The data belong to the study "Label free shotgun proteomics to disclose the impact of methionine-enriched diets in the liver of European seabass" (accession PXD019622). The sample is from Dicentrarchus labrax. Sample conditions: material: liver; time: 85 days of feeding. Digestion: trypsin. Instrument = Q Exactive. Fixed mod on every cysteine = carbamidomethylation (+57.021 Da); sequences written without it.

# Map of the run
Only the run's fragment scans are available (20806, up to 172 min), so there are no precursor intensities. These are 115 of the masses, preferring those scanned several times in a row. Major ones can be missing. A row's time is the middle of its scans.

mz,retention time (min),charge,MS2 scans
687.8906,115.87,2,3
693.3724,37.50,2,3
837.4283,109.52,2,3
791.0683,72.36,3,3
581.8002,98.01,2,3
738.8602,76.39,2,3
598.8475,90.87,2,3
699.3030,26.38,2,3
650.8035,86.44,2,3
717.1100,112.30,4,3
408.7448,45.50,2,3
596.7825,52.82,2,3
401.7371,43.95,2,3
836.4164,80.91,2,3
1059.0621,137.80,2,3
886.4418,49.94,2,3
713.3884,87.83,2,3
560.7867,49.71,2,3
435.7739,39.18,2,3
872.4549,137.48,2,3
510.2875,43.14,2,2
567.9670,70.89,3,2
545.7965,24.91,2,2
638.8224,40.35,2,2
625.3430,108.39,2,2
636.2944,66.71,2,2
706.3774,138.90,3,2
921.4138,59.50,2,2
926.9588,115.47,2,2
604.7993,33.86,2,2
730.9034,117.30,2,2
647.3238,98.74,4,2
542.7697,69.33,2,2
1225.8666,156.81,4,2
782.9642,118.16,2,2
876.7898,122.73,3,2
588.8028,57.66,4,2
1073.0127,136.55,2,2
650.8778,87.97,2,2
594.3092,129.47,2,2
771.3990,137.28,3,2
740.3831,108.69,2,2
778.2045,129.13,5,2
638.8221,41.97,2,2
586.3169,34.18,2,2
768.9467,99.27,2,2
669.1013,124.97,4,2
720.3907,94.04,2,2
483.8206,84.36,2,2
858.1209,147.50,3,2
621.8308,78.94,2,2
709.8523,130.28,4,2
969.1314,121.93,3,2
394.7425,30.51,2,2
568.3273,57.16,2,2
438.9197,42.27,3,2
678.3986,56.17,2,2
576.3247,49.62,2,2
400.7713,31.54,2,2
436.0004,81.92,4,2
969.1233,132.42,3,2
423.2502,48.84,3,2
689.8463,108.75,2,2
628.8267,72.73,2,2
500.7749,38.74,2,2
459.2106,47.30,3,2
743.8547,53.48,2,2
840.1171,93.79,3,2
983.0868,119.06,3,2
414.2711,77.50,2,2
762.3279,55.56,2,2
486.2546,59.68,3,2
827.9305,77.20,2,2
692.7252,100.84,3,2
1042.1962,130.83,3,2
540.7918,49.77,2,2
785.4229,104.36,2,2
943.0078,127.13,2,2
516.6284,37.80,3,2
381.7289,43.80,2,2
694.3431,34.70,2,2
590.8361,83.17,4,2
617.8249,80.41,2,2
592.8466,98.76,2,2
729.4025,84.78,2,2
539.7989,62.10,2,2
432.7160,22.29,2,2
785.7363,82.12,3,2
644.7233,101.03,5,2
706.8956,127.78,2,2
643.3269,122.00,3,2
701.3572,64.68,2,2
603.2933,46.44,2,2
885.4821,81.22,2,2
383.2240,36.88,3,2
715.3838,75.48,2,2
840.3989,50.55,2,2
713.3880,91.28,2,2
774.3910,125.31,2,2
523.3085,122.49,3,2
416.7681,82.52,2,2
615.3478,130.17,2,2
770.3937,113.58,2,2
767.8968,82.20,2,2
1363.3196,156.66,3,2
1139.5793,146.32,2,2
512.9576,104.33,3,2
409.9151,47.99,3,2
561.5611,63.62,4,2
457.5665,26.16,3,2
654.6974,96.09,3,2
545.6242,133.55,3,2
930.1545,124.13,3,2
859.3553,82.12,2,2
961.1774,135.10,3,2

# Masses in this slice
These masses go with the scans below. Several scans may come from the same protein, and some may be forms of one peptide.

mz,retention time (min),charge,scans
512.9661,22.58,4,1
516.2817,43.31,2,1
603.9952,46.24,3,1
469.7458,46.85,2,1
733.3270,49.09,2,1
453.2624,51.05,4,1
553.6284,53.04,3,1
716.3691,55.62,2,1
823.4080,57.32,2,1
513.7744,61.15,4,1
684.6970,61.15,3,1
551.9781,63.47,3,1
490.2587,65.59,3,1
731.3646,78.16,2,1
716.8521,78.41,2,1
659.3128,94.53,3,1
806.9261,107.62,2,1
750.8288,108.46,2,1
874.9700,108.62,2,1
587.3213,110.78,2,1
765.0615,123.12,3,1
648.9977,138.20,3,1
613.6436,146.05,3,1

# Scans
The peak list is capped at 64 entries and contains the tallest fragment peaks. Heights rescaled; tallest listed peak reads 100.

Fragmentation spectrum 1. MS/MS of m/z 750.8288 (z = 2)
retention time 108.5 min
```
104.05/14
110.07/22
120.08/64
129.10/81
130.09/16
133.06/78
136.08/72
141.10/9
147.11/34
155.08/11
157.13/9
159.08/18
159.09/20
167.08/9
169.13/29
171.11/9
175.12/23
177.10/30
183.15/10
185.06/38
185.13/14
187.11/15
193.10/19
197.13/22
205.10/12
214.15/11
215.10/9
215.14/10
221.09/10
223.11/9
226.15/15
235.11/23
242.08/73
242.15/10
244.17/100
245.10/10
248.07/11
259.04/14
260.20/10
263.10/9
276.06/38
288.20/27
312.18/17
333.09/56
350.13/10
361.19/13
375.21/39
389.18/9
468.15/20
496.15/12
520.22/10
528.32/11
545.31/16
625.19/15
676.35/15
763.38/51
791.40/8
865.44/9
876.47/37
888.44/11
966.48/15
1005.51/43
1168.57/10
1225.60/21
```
Peptide: DCGYEISMGLMPK
Conf.: 99%
From: Alpha-aminoadipic semialdehyde synthase, mitochondrial (aass, A0A8C4FA07)
Annotation: [(147.11, "y1"), (244.17, "y2"), (375.21, "y3"), (545.31, "y5"), (676.35, "y6"), (763.38, "y7"), (876.47, "y8"), (1005.51, "y9"), (1168.57, "y10"), (1225.60, "y11"), (276.06, "b2"), (333.09, "b3"), (496.15, "b4"), (625.19, "b5"), (129.10, "y1-H2O"), (130.09, "y1-NH3"), (226.15, "y2-H2O"), (248.07, "a2"), (468.15, "a4"), (350.13, "int(GYE)"), (389.18, "int(ISMG)"), (104.05, "imm M"), (136.08, "imm Y")]

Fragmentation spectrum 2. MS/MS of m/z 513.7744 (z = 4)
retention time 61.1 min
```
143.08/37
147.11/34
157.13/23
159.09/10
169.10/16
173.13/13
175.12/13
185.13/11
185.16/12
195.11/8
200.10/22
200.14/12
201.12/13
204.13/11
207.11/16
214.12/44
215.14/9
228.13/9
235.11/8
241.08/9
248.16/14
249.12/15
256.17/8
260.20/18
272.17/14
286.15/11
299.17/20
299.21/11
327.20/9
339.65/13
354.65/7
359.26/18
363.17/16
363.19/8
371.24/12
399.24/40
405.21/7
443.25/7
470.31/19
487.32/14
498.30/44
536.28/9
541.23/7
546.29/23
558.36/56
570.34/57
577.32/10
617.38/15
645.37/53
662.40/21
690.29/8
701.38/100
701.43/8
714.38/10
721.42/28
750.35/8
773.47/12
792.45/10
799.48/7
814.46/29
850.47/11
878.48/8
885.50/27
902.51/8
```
Peptide: RELVFKEDGQEYAQVIK
Conf.: 99%
From: Eukaryotic translation initiation factor 4C (eif1axb, A0A8C4GFZ8)
Annotation: [(147.11, "y1"), (260.20, "y2"), (359.26, "y3"), (487.32, "y4"), (558.36, "y5"), (721.42, "y6"), (850.47, "y7"), (286.15, "b2"), (399.24, "b3"), (498.30, "b4"), (645.37, "b5"), (773.47, "b6"), (902.51, "b7"), (371.24, "a3"), (470.31, "a4"), (617.38, "a5"), (299.17, "int(AQV)"), (363.17, "int(YAQ)"), (405.21, "int(FKE)")]

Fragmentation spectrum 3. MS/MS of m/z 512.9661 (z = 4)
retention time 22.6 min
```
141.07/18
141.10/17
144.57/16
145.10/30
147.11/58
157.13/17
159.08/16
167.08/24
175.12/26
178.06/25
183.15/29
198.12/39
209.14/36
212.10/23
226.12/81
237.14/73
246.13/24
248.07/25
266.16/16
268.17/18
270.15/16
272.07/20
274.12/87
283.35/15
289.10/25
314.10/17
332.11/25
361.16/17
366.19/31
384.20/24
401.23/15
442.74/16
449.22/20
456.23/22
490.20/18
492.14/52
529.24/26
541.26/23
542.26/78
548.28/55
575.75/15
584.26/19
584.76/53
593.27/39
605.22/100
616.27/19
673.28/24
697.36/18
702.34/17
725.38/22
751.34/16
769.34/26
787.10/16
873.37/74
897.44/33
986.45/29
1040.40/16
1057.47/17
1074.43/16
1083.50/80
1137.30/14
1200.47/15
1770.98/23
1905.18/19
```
Peptide: LCSEDVCQCAERPCHK
Conf.: 99%
From: Complement C4B (Chido/Rodgers blood group) (LOC127366977, A0A8C4ES51)
Annotation: [(147.11, "y1"), (541.26, "y4"), (697.36, "y5"), (897.44, "y7"), (449.22, "y7²⁺"), (1057.47, "y8"), (529.24, "y8²⁺"), (593.27, "y9²⁺"), (673.28, "y10²⁺"), (274.12, "b2"), (361.16, "b3"), (490.20, "b4"), (605.22, "b5"), (266.16, "y2-H2O"), (584.26, "y9-H2O²⁺"), (584.76, "y9-NH3²⁺"), (246.13, "a2"), (314.10, "int(SED-H2O)"), (332.11, "int(SED)"), (492.14, "int(CSED)")]

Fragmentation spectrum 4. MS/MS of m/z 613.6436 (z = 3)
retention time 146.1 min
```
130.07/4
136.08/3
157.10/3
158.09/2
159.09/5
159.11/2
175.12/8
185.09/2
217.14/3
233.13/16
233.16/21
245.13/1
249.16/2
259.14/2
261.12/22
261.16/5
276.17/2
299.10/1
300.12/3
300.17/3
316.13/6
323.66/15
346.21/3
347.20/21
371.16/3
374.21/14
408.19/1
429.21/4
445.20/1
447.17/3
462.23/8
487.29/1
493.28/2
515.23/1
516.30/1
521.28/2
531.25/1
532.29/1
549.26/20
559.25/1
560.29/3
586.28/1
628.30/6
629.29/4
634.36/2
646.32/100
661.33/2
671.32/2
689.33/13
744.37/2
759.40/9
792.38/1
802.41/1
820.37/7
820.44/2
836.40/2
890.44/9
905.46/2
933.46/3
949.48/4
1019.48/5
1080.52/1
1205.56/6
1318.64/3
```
Peptide: LFPYIWEMLPSDATR
Conf.: 99%
From: Alpha-aminoadipic semialdehyde synthase, mitochondrial (aass, A0A8C4FA07)
Annotation: [(175.12, "y1"), (276.17, "y2"), (347.20, "y3"), (462.23, "y4"), (549.26, "y5"), (646.32, "y6"), (323.66, "y6²⁺"), (759.40, "y7"), (890.44, "y8"), (1019.48, "y9"), (1205.56, "y10"), (1318.64, "y11"), (261.16, "b2"), (521.28, "b4"), (634.36, "b5"), (820.44, "b6"), (949.48, "b7"), (1080.52, "b8"), (158.09, "y1-NH3"), (259.14, "y2-NH3"), (445.20, "y4-NH3"), (531.25, "y5-H2O"), (628.30, "y6-H2O"), (629.29, "y6-NH3"), (233.16, "a2"), (493.28, "a4"), (157.10, "int(PS-CO)"), (185.09, "int(PS)"), (217.14, "int(ML-CO)"), (233.13, "int(PY-CO)"), (245.13, "int(ML)"), (261.12, "int(PY)"), (300.12, "int(PSD)"), (300.17, "int(IW)"), (316.13, "int(WE)"), (371.16, "int(PSDA)"), (374.21, "int(PYI)"), (408.19, "int(FPY)"), (429.21, "int(IWE)"), (447.17, "int(WEM)"), (560.29, "int(PYIW)"), (689.33, "int(PYIWE)"), (820.37, "int(PYIWEM)"), (136.08, "imm Y"), (159.09, "imm W")]

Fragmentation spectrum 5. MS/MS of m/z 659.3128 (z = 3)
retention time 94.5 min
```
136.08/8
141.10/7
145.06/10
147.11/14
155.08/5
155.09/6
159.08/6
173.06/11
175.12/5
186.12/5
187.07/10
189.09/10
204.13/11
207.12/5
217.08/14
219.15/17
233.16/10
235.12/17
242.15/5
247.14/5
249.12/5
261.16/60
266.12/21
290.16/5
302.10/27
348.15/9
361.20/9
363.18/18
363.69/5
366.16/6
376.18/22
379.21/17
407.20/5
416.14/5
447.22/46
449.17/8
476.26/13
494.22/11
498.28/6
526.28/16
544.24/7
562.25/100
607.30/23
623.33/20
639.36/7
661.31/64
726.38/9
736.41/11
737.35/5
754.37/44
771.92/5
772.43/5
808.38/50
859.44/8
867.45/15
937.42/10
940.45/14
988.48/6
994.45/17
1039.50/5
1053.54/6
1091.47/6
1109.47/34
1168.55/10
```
Peptide: no confident match

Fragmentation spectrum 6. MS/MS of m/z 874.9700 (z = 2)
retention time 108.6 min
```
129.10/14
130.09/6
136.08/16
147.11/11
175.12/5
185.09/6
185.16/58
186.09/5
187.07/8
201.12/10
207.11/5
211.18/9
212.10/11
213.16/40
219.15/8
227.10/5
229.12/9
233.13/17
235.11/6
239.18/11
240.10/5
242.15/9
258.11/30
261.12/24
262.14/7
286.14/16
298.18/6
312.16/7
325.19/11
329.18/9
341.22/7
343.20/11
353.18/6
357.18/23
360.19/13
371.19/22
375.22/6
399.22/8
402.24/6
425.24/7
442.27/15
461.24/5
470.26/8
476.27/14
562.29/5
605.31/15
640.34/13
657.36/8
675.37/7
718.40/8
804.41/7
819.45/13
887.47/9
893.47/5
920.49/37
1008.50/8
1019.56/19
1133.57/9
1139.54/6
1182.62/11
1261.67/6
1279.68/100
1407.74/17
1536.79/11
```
Peptide: IVEGAPYVTTLETLDK
Conf.: 99%
From: ethanolamine-phosphate cytidylyltransferase (A0A8C4GQV5)
Annotation: [(147.11, "y1"), (262.14, "y2"), (375.22, "y3"), (476.27, "y4"), (605.31, "y5"), (718.40, "y6"), (819.45, "y7"), (920.49, "y8"), (1019.56, "y9"), (1182.62, "y10"), (1279.68, "y11"), (640.34, "y11²⁺"), (1407.74, "y13"), (1536.79, "y14"), (213.16, "b2"), (399.22, "b4"), (470.26, "b5"), (129.10, "y1-H2O"), (130.09, "y1-NH3"), (1261.67, "y11-H2O"), (185.16, "a2"), (442.27, "a5"), (187.07, "int(EG)"), (201.12, "int(VT)"), (229.12, "int(VE)"), (233.13, "int(PY-CO)"), (240.10, "int(EGA-H2O)"), (258.11, "int(EGA)"), (261.12, "int(PY)"), (286.14, "int(VEG)"), (357.18, "int(VEGA)"), (360.19, "int(PYV)"), (461.24, "int(PYVT)"), (562.29, "int(PYVTT)"), (675.37, "int(PYVTTL)"), (136.08, "imm Y")]

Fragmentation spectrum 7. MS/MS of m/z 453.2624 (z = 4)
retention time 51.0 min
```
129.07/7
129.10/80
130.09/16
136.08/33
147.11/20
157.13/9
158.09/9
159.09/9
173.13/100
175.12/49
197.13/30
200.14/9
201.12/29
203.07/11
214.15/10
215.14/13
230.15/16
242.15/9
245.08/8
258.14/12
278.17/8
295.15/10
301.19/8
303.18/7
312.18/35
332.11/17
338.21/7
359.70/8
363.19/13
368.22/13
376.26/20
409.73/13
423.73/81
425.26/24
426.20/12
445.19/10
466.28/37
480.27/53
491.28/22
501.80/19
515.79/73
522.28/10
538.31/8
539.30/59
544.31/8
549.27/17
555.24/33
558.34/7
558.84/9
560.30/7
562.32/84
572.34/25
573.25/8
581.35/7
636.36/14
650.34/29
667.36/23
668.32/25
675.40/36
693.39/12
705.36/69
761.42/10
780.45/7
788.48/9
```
Peptide: RRLEYQLALQNLHR
Conf.: 99%
From: ATP synthase subunit b (atp5pb, A0A8C4I1W6)
Annotation: [(175.12, "y1"), (312.18, "y2"), (425.26, "y3"), (539.30, "y4"), (667.36, "y5"), (780.45, "y6"), (278.17, "b4²⁺"), (359.70, "b5²⁺"), (423.73, "b6²⁺"), (480.27, "b7²⁺"), (515.79, "b8²⁺"), (572.34, "b9²⁺"), (636.36, "b10²⁺"), (693.39, "b11²⁺"), (158.09, "y1-NH3"), (295.15, "y2-NH3"), (522.28, "y4-NH3"), (650.34, "y5-NH3"), (538.31, "b4-NH3"), (136.08, "imm Y")]

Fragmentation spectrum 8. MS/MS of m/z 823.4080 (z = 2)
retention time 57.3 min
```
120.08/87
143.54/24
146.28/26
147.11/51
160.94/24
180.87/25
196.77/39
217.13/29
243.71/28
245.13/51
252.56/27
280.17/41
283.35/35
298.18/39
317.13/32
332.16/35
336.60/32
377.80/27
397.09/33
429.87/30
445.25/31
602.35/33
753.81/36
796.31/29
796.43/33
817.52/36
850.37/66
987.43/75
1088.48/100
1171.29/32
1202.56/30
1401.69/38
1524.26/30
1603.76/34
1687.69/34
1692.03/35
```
Peptide: FPSLLTHNENMNTK
Conf.: 99%
From: Ribosomal protein (rpl10a, A0A8C4GSZ2)
Annotation: [(147.11, "y1"), (850.37, "y7"), (987.43, "y8"), (1088.48, "y9"), (1401.69, "y12"), (245.13, "b2"), (332.16, "b3"), (445.25, "b4"), (796.43, "b7"), (217.13, "a2"), (280.17, "int(PSL-H2O)"), (298.18, "int(PSL)"), (120.08, "imm F")]

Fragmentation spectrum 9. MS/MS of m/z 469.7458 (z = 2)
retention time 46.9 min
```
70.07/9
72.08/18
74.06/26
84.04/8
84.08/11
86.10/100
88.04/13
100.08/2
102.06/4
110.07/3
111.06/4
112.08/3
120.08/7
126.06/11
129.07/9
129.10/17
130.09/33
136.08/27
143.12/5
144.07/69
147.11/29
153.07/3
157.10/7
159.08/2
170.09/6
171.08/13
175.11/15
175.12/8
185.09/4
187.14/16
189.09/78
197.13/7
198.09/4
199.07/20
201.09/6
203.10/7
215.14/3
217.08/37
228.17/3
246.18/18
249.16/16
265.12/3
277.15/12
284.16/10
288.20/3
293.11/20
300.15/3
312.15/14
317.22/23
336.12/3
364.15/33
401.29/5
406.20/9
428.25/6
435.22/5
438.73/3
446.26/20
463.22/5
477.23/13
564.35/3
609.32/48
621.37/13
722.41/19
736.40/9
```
Peptide: DTLYEAVK
Conf.: 99%
From: Ribosomal protein (rpl10a, A0A8C4GSZ2)
Annotation: [(147.11, "y1"), (246.18, "y2"), (317.22, "y3"), (446.26, "y4"), (609.32, "y5"), (722.41, "y6"), (217.08, "b2"), (129.10, "y1-H2O"), (130.09, "y1-NH3"), (228.17, "y2-H2O"), (428.25, "y4-H2O"), (199.07, "b2-H2O"), (312.15, "b3-H2O"), (88.04, "a1"), (189.09, "a2"), (187.14, "int(TL-CO)"), (197.13, "int(TL-H2O)"), (201.09, "int(EA)"), (215.14, "int(TL)"), (249.16, "int(LY-CO)"), (265.12, "int(YE-CO)"), (277.15, "int(LY)"), (293.11, "int(YE)"), (300.15, "int(EAV)"), (364.15, "int(YEA)"), (406.20, "int(LYE)"), (463.22, "int(YEAV)"), (477.23, "int(LYEA)"), (72.08, "imm V"), (74.06, "imm T"), (84.04, "imm E-H2O"), (84.08, "imm K-NH3"), (86.10, "imm L/I"), (102.06, "imm E"), (136.08, "imm Y")]

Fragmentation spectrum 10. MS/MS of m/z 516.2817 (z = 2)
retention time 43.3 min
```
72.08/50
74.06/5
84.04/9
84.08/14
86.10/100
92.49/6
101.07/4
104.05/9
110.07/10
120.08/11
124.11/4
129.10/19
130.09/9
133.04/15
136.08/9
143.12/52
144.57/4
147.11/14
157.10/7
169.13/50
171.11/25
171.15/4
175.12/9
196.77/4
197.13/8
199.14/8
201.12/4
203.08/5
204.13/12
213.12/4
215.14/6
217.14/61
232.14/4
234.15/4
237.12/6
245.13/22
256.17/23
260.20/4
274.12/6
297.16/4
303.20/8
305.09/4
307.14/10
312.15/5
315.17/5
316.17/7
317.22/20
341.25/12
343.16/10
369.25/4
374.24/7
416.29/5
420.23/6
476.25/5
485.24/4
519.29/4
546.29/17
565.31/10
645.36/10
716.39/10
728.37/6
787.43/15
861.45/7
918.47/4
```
Peptide: IMAAVGDAVGK
Conf.: 99%
From: Globin domain-containing protein (LOC127357144, A0A8P4KR17)
Annotation: [(147.11, "y1"), (204.13, "y2"), (303.20, "y3"), (374.24, "y4"), (546.29, "y6"), (645.36, "y7"), (716.39, "y8"), (787.43, "y9"), (918.47, "y10"), (245.13, "b2"), (316.17, "b3"), (129.10, "y1-H2O"), (130.09, "y1-NH3"), (217.14, "a2"), (143.12, "int(AV-CO)"), (157.10, "int(VG)"), (171.11, "int(AV)"), (203.08, "int(MA)"), (274.12, "int(MAA)"), (343.16, "int(AVGD)"), (72.08, "imm V"), (84.08, "imm K-NH3"), (86.10, "imm L/I"), (104.05, "imm M")]

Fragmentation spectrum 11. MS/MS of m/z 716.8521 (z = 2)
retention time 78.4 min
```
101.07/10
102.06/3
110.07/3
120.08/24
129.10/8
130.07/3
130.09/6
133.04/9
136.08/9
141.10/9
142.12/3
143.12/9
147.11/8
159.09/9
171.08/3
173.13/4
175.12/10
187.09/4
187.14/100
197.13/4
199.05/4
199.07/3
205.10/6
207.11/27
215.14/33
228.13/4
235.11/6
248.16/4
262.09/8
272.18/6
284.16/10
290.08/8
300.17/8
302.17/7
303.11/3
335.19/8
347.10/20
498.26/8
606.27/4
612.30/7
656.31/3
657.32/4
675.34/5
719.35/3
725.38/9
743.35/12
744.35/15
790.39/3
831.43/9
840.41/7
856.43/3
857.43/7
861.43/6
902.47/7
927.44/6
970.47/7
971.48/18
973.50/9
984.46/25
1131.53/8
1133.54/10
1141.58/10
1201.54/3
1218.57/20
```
Peptide: TLSFGSDLNYSTK
Conf.: 99%
From: Eukaryotic translation initiation factor 3 subunit A (EIF3A, A0A8C4EDK6)
Annotation: [(147.11, "y1"), (248.16, "y2"), (335.19, "y3"), (498.26, "y4"), (612.30, "y5"), (725.38, "y6"), (840.41, "y7"), (927.44, "y8"), (984.46, "y9"), (1131.53, "y10"), (1218.57, "y11"), (215.14, "b2"), (302.17, "b3"), (129.10, "y1-H2O"), (130.09, "y1-NH3"), (1201.54, "y11-NH3"), (657.32, "y12-H2O²⁺"), (197.13, "b2-H2O"), (284.16, "b3-H2O"), (187.14, "a2"), (205.10, "int(FG)"), (207.11, "int(SF-CO)"), (228.13, "int(LN)"), (235.11, "int(SF)"), (120.08, "imm F"), (136.08, "imm Y")]
Looks chimeric with: CEGINISGNFYR (2+), giving y1 175.12, b2 290.08, b3 347.10, y5 656.31, y6 743.35, y7 856.43, y8 970.47

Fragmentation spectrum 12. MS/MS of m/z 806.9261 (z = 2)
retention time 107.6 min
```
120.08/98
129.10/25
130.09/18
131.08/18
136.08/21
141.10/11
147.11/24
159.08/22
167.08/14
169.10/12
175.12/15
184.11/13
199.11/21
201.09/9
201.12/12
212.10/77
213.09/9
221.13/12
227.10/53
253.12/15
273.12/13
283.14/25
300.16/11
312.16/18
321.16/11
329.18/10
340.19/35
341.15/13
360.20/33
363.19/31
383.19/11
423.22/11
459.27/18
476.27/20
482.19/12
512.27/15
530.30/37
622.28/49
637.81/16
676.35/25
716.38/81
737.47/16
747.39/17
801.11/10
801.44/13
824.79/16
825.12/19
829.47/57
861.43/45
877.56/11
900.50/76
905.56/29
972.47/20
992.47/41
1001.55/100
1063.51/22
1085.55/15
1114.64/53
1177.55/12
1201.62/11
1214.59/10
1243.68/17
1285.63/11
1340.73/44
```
Peptide: SANPELTAIWAVGQR
Conf.: 99%
From: Tripartite motif-containing protein 54 (LOC127365736, A0A8P4K454)
Annotation: [(175.12, "y1"), (360.20, "y3"), (459.27, "y4"), (530.30, "y5"), (716.38, "y6"), (829.47, "y7"), (900.50, "y8"), (1001.55, "y9"), (1114.64, "y10"), (1243.68, "y11"), (1340.73, "y12"), (159.08, "b2"), (273.12, "b3"), (482.19, "b5-NH3"), (131.08, "a2"), (283.14, "int(ANP)"), (340.19, "int(PEL)"), (341.15, "int(NPE)"), (512.27, "int(PELTA)")]

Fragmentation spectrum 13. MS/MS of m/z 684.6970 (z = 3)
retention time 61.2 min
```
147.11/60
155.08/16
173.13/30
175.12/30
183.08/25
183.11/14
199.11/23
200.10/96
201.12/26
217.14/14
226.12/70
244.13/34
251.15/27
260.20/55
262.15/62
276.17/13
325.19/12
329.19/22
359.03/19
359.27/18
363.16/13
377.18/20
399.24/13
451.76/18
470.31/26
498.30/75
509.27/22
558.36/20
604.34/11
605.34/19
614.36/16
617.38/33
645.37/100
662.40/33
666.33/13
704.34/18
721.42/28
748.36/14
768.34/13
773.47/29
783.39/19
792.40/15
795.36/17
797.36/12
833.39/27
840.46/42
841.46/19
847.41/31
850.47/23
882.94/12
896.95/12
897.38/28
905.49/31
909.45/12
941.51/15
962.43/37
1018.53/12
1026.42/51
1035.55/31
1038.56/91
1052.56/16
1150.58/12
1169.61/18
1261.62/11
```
The same neutral mass as scan 2, in a different charge state and at about the same time. Shared peaks include scan 2's b5, b6, y1, y2, y3, y5, y6 and y7.
Peptide: RELVFKEDGQEYAQVIK
Conf.: 99%
From: Eukaryotic translation initiation factor 4C (eif1axb, A0A8C4GFZ8)
Annotation: [(147.11, "y1"), (260.20, "y2"), (359.27, "y3"), (558.36, "y5"), (721.42, "y6"), (850.47, "y7"), (1035.55, "y9"), (1150.58, "y10"), (399.24, "b3"), (498.30, "b4"), (645.37, "b5"), (773.47, "b6"), (451.76, "b7²⁺"), (509.27, "b8²⁺"), (666.33, "b11²⁺"), (783.39, "b13²⁺"), (847.41, "b14²⁺"), (896.95, "b15²⁺"), (1261.62, "y11-H2O"), (470.31, "a4"), (617.38, "a5"), (363.16, "int(YAQ)")]

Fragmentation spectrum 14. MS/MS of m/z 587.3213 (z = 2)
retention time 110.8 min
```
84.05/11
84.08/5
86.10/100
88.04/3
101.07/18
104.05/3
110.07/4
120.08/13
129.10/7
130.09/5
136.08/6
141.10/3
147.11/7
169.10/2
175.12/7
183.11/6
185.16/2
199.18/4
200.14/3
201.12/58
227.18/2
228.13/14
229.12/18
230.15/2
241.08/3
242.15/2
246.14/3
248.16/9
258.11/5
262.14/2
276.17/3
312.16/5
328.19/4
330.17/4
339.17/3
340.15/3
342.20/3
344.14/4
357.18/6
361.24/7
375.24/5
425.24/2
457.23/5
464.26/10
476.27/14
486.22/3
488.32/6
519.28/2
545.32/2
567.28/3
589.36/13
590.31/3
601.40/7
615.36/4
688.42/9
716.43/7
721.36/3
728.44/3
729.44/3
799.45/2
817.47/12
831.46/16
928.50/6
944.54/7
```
Peptide: DLQEVIDLTK
Conf.: 99%
From: Survival motor neuron domain containing 1 (A0A8P4KHD0)
Annotation: [(147.11, "y1"), (248.16, "y2"), (361.24, "y3"), (476.27, "y4"), (589.36, "y5"), (688.42, "y6"), (817.47, "y7"), (229.12, "b2"), (357.18, "b3"), (486.22, "b4"), (129.10, "y1-H2O"), (130.09, "y1-NH3"), (230.15, "y2-H2O"), (799.45, "y7-H2O"), (928.50, "y8-NH3"), (464.26, "y8-H2O²⁺"), (339.17, "b3-H2O"), (340.15, "b3-NH3"), (567.28, "b5-H2O"), (88.04, "a1"), (201.12, "a2"), (242.15, "int(LQ)"), (258.11, "int(QE)"), (312.16, "int(DLT-H2O)"), (328.19, "int(VID)"), (330.17, "int(DLT)"), (342.20, "int(EVI)"), (457.23, "int(EVID)"), (84.05, "imm E-H2O"), (84.08, "imm K-NH3"), (86.10, "imm L/I"), (101.07, "imm Q")]
Looks chimeric with: GGIIDDLIVTR (2+), giving y1 175.12, b3 228.13, y2 276.17, y3 375.24, y4 488.32, y5 601.40, y6 716.43, y7 831.46, y8 944.54

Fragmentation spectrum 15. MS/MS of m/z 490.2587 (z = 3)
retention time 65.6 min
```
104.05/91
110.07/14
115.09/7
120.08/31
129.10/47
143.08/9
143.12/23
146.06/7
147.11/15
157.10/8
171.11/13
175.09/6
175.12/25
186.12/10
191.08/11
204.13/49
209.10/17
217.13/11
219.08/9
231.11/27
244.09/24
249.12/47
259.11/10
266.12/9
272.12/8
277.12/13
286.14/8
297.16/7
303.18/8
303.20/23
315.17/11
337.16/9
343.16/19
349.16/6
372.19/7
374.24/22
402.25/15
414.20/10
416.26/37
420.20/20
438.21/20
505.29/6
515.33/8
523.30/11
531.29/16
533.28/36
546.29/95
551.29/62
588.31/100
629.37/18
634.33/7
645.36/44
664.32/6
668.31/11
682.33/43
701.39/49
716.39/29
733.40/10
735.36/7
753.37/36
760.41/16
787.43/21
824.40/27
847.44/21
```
Against scan 10, the neutral mass is about 437.21 Da heavier. The peaks in common include that scan's y1, y2, y3, y4, y6, y7, y8 and y9. Shifted by that mass: that scan's b2 to 682.33 (b7 here), b3 to 753.37 (b8 here).
Peptide: AHGATIMAAVGDAVGK
Conf.: 99%
From: Globin domain-containing protein (LOC127357144, A0A8P4KR17)
Annotation: [(147.11, "y1"), (204.13, "y2"), (303.20, "y3"), (374.24, "y4"), (546.29, "y6"), (645.36, "y7"), (716.39, "y8"), (787.43, "y9"), (209.10, "b2"), (266.12, "b3"), (337.16, "b4"), (438.21, "b5"), (551.29, "b6"), (682.33, "b7"), (753.37, "b8"), (824.40, "b9"), (129.10, "y1-H2O"), (186.12, "y2-H2O"), (420.20, "b5-H2O"), (533.28, "b6-H2O"), (664.32, "b7-H2O"), (735.36, "b8-H2O"), (523.30, "a6"), (115.09, "int(AA-CO)"), (143.08, "int(AA)"), (143.12, "int(AV-CO)"), (157.10, "int(VG)"), (171.11, "int(AV)"), (244.09, "int(GDA)"), (272.12, "int(VGD)"), (286.14, "int(DAV)"), (343.16, "int(AVGD)"), (104.05, "imm M"), (110.07, "imm H")]

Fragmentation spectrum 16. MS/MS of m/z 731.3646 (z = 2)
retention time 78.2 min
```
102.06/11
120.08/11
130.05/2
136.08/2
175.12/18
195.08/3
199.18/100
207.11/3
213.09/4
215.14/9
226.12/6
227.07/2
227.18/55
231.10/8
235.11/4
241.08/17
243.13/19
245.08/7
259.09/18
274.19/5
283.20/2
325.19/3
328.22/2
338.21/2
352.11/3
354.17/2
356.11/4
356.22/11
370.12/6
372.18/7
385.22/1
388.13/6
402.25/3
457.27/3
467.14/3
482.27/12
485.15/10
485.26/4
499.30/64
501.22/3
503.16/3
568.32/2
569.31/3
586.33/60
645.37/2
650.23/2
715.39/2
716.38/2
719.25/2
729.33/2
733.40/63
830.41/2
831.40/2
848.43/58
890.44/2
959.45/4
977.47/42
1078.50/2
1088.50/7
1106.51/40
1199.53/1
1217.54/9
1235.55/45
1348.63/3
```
Peptide: LLEEEDFSPQVR
Conf.: 99%
From: Alpha-aminoadipic semialdehyde synthase, mitochondrial (aass, A0A8C4FA07)
Annotation: [(175.12, "y1"), (274.19, "y2"), (402.25, "y3"), (499.30, "y4"), (586.33, "y5"), (733.40, "y6"), (848.43, "y7"), (977.47, "y8"), (1106.51, "y9"), (1235.55, "y10"), (1348.63, "y11"), (227.18, "b2"), (356.22, "b3"), (485.26, "b4"), (729.33, "b6"), (385.22, "y3-NH3"), (482.27, "y4-NH3"), (568.32, "y5-H2O"), (569.31, "y5-NH3"), (715.39, "y6-H2O"), (716.38, "y6-NH3"), (830.41, "y7-H2O"), (831.40, "y7-NH3"), (959.45, "y8-H2O"), (1088.50, "y9-H2O"), (1217.54, "y10-H2O"), (338.21, "b3-H2O"), (199.18, "a2"), (328.22, "a3"), (457.27, "a4"), (207.11, "int(FS-CO)"), (215.14, "int(LE-CO)"), (226.12, "int(PQ)"), (227.07, "int(ED-H2O)"), (231.10, "int(EE-CO)"), (235.11, "int(FS)"), (241.08, "int(EE-H2O)"), (243.13, "int(LE)"), (245.08, "int(ED)"), (259.09, "int(EE)"), (325.19, "int(PQV)"), (354.17, "int(LEE-H2O)"), (370.12, "int(EEE-H2O)"), (372.18, "int(LEE)"), (388.13, "int(EEE)"), (501.22, "int(LEEE)"), (503.16, "int(EEED)"), (102.06, "imm E"), (120.08, "imm F")]

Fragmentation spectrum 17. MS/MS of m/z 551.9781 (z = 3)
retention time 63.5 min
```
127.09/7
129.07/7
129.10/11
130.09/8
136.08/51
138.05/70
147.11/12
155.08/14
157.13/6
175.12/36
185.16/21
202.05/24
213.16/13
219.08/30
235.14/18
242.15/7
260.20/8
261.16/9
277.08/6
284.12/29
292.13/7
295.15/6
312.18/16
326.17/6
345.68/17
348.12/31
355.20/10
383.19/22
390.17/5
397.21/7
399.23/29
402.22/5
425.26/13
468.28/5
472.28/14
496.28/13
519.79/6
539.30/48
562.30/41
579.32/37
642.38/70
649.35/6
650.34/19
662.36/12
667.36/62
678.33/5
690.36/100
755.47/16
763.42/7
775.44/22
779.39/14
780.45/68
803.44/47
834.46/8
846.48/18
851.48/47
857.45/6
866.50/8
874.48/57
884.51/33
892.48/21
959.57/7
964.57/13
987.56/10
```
Relative to scan 7, this peptide measures about 156.11 Da lighter. Recurring here: that scan's y1, y2, y3, y4, y5 and y6. Moved by the same mass, divided by the ion's charge: scan 7's b6²⁺ to 345.68 (b5²⁺ here), b7²⁺ to 402.22 (b6²⁺ here).
Peptide: RLEYQLALQNLHR
Conf.: 99%
From: ATP synthase subunit b (atp5pb, A0A8C4I1W6)
Annotation: [(175.12, "y1"), (312.18, "y2"), (425.26, "y3"), (539.30, "y4"), (667.36, "y5"), (780.45, "y6"), (851.48, "y7"), (964.57, "y8"), (399.23, "b3"), (562.30, "b4"), (690.36, "b5"), (345.68, "b5²⁺"), (803.44, "b6"), (402.22, "b6²⁺"), (874.48, "b7"), (987.56, "b8"), (295.15, "y2-NH3"), (650.34, "y5-NH3"), (763.42, "y6-NH3"), (834.46, "y7-NH3"), (127.09, "b2-NH3²⁺"), (857.45, "b7-NH3"), (662.36, "a5"), (775.44, "a6"), (846.48, "a7"), (959.57, "a8"), (242.15, "int(QL)"), (292.13, "int(YQ)"), (136.08, "imm Y")]

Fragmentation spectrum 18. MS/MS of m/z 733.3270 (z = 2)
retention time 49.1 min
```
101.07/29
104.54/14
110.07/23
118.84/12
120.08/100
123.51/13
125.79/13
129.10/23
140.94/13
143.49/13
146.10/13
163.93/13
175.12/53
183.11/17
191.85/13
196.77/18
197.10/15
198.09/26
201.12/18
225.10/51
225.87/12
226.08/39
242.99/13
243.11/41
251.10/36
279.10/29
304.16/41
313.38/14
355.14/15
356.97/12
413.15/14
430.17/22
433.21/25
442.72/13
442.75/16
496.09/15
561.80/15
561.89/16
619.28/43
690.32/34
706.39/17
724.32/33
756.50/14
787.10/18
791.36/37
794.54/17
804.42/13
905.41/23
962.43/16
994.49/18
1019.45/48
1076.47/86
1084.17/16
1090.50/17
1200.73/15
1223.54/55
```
Peptide: QNFGGGNTAWEER
Conf.: 99%
From: Cysteine-rich with EGF-like domains 2 (creld2, A0A8C4ESS8)
Annotation: [(175.12, "y1"), (304.16, "y2"), (433.21, "y3"), (619.28, "y4"), (690.32, "y5"), (791.36, "y6"), (905.41, "y7"), (962.43, "y8"), (1019.45, "y9"), (1076.47, "y10"), (1223.54, "y11"), (243.11, "b2"), (225.10, "b2-H2O"), (226.08, "b2-NH3"), (430.17, "b4-NH3"), (101.07, "a1"), (724.32, "precursor-H2O²⁺"), (120.08, "imm F")]

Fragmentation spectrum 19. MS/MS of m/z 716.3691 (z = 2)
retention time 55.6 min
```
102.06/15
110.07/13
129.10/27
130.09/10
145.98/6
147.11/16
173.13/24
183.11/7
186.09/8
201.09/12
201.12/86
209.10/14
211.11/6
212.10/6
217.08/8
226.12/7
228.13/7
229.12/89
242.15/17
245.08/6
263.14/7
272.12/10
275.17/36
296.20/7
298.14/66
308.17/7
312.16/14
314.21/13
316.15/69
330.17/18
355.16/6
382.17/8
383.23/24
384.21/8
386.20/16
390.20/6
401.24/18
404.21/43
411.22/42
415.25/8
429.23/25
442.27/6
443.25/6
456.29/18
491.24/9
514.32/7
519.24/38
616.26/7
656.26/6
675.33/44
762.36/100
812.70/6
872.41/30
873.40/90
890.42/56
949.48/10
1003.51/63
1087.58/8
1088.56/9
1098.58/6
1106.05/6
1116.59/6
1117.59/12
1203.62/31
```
Peptide: VESLIQSGVDEGAK
Conf.: 99%
From: Methylmalonate-semialdehyde/malonate-semialdehyde dehydrogenase [acylating], mitochondrial (LOC127367833, A0A8C4D911)
Annotation: [(147.11, "y1"), (275.17, "y3"), (404.21, "y4"), (519.24, "y5"), (675.33, "y7"), (762.36, "y8"), (890.42, "y9"), (1003.51, "y10"), (1116.59, "y11"), (1203.62, "y12"), (229.12, "b2"), (316.15, "b3"), (429.23, "b4"), (129.10, "y1-H2O"), (130.09, "y1-NH3"), (386.20, "y4-H2O"), (872.41, "y9-H2O"), (873.40, "y9-NH3"), (1098.58, "y11-H2O"), (211.11, "b2-H2O"), (298.14, "b3-H2O"), (411.22, "b4-H2O"), (201.12, "a2"), (401.24, "a4"), (217.08, "int(ES)"), (242.15, "int(IQ)"), (245.08, "int(DE)"), (296.20, "int(SLI-H2O)"), (312.16, "int(ESL-H2O)"), (314.21, "int(SLI)"), (330.17, "int(ESL)"), (442.27, "int(SLIQ)"), (443.25, "int(ESLI)"), (102.06, "imm E")]
Looks chimeric with: EAAAGALQNITAGDK (2+), giving b2 201.09, b3 272.12, y4 390.20, y5 491.24, y11 1087.58

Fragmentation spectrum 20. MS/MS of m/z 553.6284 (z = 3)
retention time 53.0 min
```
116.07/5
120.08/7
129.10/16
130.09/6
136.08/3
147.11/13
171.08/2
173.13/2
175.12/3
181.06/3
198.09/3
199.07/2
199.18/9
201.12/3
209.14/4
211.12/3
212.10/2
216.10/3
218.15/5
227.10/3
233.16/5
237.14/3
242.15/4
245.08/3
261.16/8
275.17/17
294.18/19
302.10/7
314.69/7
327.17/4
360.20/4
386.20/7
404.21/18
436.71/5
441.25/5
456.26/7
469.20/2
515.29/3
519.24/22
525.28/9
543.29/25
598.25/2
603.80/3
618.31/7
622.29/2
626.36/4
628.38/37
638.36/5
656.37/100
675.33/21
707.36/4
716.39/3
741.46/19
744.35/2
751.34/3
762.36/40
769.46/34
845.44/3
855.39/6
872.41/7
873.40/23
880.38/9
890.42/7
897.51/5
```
Against scan 19, the neutral mass is about 227.14 Da heavier. Recurring here: that scan's y1, y3, y4, y5, y7, y8 and y9. Shifted by that mass: that scan's b2 to 456.26 (b4 here), b3 to 543.29 (b5 here), b4 to 656.37 (b6 here).
Peptide: ARVESLIQSGVDEGAK
Conf.: 99%
From: Methylmalonate-semialdehyde/malonate-semialdehyde dehydrogenase [acylating], mitochondrial (LOC127367833, A0A8C4D911)
Annotation: [(147.11, "y1"), (218.15, "y2"), (275.17, "y3"), (404.21, "y4"), (519.24, "y5"), (618.31, "y6"), (675.33, "y7"), (762.36, "y8"), (890.42, "y9"), (456.26, "b4"), (543.29, "b5"), (656.37, "b6"), (769.46, "b7"), (897.51, "b8"), (129.10, "y1-H2O"), (130.09, "y1-NH3"), (201.12, "y2-NH3"), (386.20, "y4-H2O"), (744.35, "y8-H2O"), (872.41, "y9-H2O"), (873.40, "y9-NH3"), (436.71, "y9-H2O²⁺"), (211.12, "b2-NH3"), (525.28, "b5-H2O"), (638.36, "b6-H2O"), (515.29, "a5"), (628.38, "a6"), (741.46, "a7"), (198.09, "int(QS-H2O)"), (216.10, "int(QS)"), (242.15, "int(IQ)"), (245.08, "int(DE)"), (302.10, "int(DEG)")]

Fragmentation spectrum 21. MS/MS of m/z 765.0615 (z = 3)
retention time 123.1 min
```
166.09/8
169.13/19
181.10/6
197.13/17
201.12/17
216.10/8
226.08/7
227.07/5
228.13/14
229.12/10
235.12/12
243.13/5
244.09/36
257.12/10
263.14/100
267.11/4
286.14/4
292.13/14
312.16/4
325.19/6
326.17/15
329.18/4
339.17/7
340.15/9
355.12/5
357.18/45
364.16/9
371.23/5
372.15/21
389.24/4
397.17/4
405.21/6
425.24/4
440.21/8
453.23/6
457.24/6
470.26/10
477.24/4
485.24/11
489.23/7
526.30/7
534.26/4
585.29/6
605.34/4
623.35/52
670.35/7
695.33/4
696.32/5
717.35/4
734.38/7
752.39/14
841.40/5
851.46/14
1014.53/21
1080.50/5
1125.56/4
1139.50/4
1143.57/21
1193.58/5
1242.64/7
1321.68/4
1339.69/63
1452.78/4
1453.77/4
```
Peptide: GAQDILNELPVEYVEPHELK
Conf.: 99%
From: Alpha-aminoadipic semialdehyde synthase, mitochondrial (aass, A0A8C4FA07)
Annotation: [(389.24, "y3"), (526.30, "y4"), (623.35, "y5"), (752.39, "y6"), (851.46, "y7"), (1014.53, "y8"), (1143.57, "y9"), (1242.64, "y10"), (1339.69, "y11"), (670.35, "y11²⁺"), (1452.78, "y12"), (257.12, "b3"), (372.15, "b4"), (485.24, "b5"), (841.40, "b8"), (371.23, "y3-H2O"), (605.34, "y5-H2O"), (734.38, "y6-H2O"), (1125.56, "y9-H2O"), (1321.68, "y11-H2O"), (355.12, "b4-NH3"), (695.33, "b7-NH3"), (457.24, "a5"), (326.17, "int(PVE)"), (357.18, "int(QDI)"), (364.16, "int(EPH)"), (470.26, "int(QDIL)"), (477.24, "int(PHEL)"), (489.23, "int(PVEY)"), (717.35, "int(PVEYVE)"), (1453.77, "y12 iso1")]

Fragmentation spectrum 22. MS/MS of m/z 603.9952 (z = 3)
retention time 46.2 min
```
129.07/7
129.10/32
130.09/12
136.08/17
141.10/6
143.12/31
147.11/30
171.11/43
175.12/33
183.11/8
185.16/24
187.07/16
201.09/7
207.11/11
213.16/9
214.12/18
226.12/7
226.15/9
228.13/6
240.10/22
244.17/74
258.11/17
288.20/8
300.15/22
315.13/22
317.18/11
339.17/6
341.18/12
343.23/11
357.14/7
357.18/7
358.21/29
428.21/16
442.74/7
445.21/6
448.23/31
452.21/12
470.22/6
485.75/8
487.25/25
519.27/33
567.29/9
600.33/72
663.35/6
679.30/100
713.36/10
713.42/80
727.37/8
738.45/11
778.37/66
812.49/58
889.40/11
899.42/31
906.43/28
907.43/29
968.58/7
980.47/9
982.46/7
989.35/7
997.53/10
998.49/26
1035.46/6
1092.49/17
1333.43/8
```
Peptide: VNNKEQEGVVLLENPK
Conf.: 99%
From: Isoleucine--tRNA ligase, cytoplasmic (IARS, E6ZFB3)
Annotation: [(147.11, "y1"), (244.17, "y2"), (358.21, "y3"), (487.25, "y4"), (600.33, "y5"), (713.42, "y6"), (812.49, "y7"), (968.58, "y9"), (214.12, "b2"), (713.36, "b6"), (899.42, "b8"), (998.49, "b9"), (129.10, "y1-H2O"), (130.09, "y1-NH3"), (226.15, "y2-H2O"), (341.18, "y3-NH3"), (470.22, "y4-NH3"), (567.29, "b5-H2O"), (980.47, "b9-H2O"), (315.13, "int(QEG)"), (339.17, "int(LEN-H2O)"), (357.18, "int(LEN)")]
Looks chimeric with: LGEQVCACIR (2+), giving b2 171.11, y1 175.12, y2 288.20, b3 300.15, b4 428.21, y3 448.23, y4 519.27, y5 679.30, y6 778.37, y7 906.43, y8 1035.46, y9 1092.49

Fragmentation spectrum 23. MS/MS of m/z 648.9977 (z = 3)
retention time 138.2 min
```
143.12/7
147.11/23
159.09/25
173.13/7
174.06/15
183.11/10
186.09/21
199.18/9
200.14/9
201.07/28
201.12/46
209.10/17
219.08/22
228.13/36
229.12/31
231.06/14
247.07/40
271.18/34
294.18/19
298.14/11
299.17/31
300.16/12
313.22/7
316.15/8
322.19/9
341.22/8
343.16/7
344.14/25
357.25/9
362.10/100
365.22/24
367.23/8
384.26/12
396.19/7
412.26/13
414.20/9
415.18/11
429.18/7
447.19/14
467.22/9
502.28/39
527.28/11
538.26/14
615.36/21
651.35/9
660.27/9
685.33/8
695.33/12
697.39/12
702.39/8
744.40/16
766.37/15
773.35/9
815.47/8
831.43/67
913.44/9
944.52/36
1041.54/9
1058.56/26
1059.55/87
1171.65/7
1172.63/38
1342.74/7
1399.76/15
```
Peptide: MDDLAGGLIN[Deamidated]LSELHAFK
Conf.: 98%
From: a variant or close relative of Globin domain-containing protein (LOC127357144, A0A8P4KR17)
Annotation: [(147.11, "y1"), (294.18, "y2"), (365.22, "y3"), (183.11, "y3²⁺"), (502.28, "y4"), (615.36, "y5"), (744.40, "y6"), (831.43, "y7"), (944.52, "y8"), (1059.55, "y9"), (1172.63, "y10"), (1342.74, "y12"), (1399.76, "y13"), (247.07, "b2"), (362.10, "b3"), (660.27, "b7"), (773.35, "b8"), (1041.54, "y9-H2O"), (219.08, "a2"), (173.13, "int(LS-CO)"), (186.09, "int(AGG)"), (201.12, "int(LS)"), (209.10, "int(HA)"), (228.13, "int(GGL)"), (229.12, "int(DL)"), (231.06, "int(DD)"), (298.14, "int(N[Deamidated]LS-H2O)"), (299.17, "int(LAGG)"), (300.16, "int(DLA)"), (316.15, "int(N[Deamidated]LS)"), (322.19, "int(LHA)"), (341.22, "int(GGLI)"), (344.14, "int(DDL)"), (415.18, "int(DDLA)"), (467.22, "int(SELH)")]

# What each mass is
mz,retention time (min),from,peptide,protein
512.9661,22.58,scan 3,LCSEDVCQCAERPCHK,Complement C4B (Chido/Rodgers blood group) (A0A8C4ES51)
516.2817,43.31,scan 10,IMAAVGDAVGK,Globin domain-containing protein (A0A8P4KR17)
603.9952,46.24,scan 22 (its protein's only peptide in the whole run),VNNKEQEGVVLLENPK,IARS (rests on one peptide)
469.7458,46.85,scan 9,DTLYEAVK,rpl10a
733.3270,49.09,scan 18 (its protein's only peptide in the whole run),QNFGGGNTAWEER,creld2 (rests on one peptide)
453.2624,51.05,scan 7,RRLEYQLALQNLHR,atp5pb
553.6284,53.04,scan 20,ARVESLIQSGVDEGAK,"Methylmalonate-semialdehyde/malonate-semialdehyde dehydrogenase [acylating], mitochondrial (A0A8C4D911)"
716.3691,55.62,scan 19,VESLIQSGVDEGAK,"Methylmalonate-semialdehyde/malonate-semialdehyde dehydrogenase [acylating], mitochondrial (A0A8C4D911)"
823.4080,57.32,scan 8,FPSLLTHNENMNTK,rpl10a
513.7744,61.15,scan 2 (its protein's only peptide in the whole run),RELVFKEDGQEYAQVIK,eif1axb (rests on one peptide)
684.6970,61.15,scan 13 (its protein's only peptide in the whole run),RELVFKEDGQEYAQVIK,eif1axb (rests on one peptide)
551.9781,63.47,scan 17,RLEYQLALQNLHR,atp5pb
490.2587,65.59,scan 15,AHGATIMAAVGDAVGK,Globin domain-containing protein (A0A8P4KR17)
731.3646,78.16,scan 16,LLEEEDFSPQVR,aass
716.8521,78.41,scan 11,TLSFGSDLNYSTK,EIF3A
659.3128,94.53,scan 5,no label,-
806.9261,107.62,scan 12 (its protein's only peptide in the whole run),SANPELTAIWAVGQR,Tripartite motif-containing protein 54 (A0A8P4K454) (rests on one peptide)
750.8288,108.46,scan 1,DCGYEISMGLMPK,aass
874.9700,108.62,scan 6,IVEGAPYVTTLETLDK,ethanolamine-phosphate cytidylyltransferase (A0A8C4GQV5)
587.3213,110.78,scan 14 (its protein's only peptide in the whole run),DLQEVIDLTK,Survival motor neuron domain containing 1 (A0A8P4KHD0) (rests on one peptide)
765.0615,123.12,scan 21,GAQDILNELPVEYVEPHELK,aass
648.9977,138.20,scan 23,MDDLAGGLIN[Deamidated]LSELHAFK,a variant or close relative of Globin domain-containing protein (A0A8P4KR17)
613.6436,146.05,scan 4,LFPYIWEMLPSDATR,aass

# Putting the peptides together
- Scans 1, 4, 16 and 21: 4 peptides of Alpha-aminoadipic semialdehyde synthase, mitochondrial (aass, A0A8C4FA07). These scans cover residues 203-215, 233-252 and 432-458 of its 940 residues.
- Scans 7 and 17: 2 peptides of ATP synthase subunit b (atp5pb, A0A8C4I1W6). These scans cover residues 191-204 of its 252 residues.
- Scans 8 and 9: 2 peptides of Ribosomal protein (rpl10a, A0A8C4GSZ2). These scans cover residues 7-14 and 133-146 of its 216 residues.
- Scans 10, 15 and 23: 3 peptides of Globin domain-containing protein (LOC127357144, A0A8P4KR17) or of its close relatives.
- Scans 19 and 20: 2 peptides of Methylmalonate-semialdehyde/malonate-semialdehyde dehydrogenase [acylating], mitochondrial (LOC127367833, A0A8C4D911). These scans cover residues 366-381 of its 536 residues.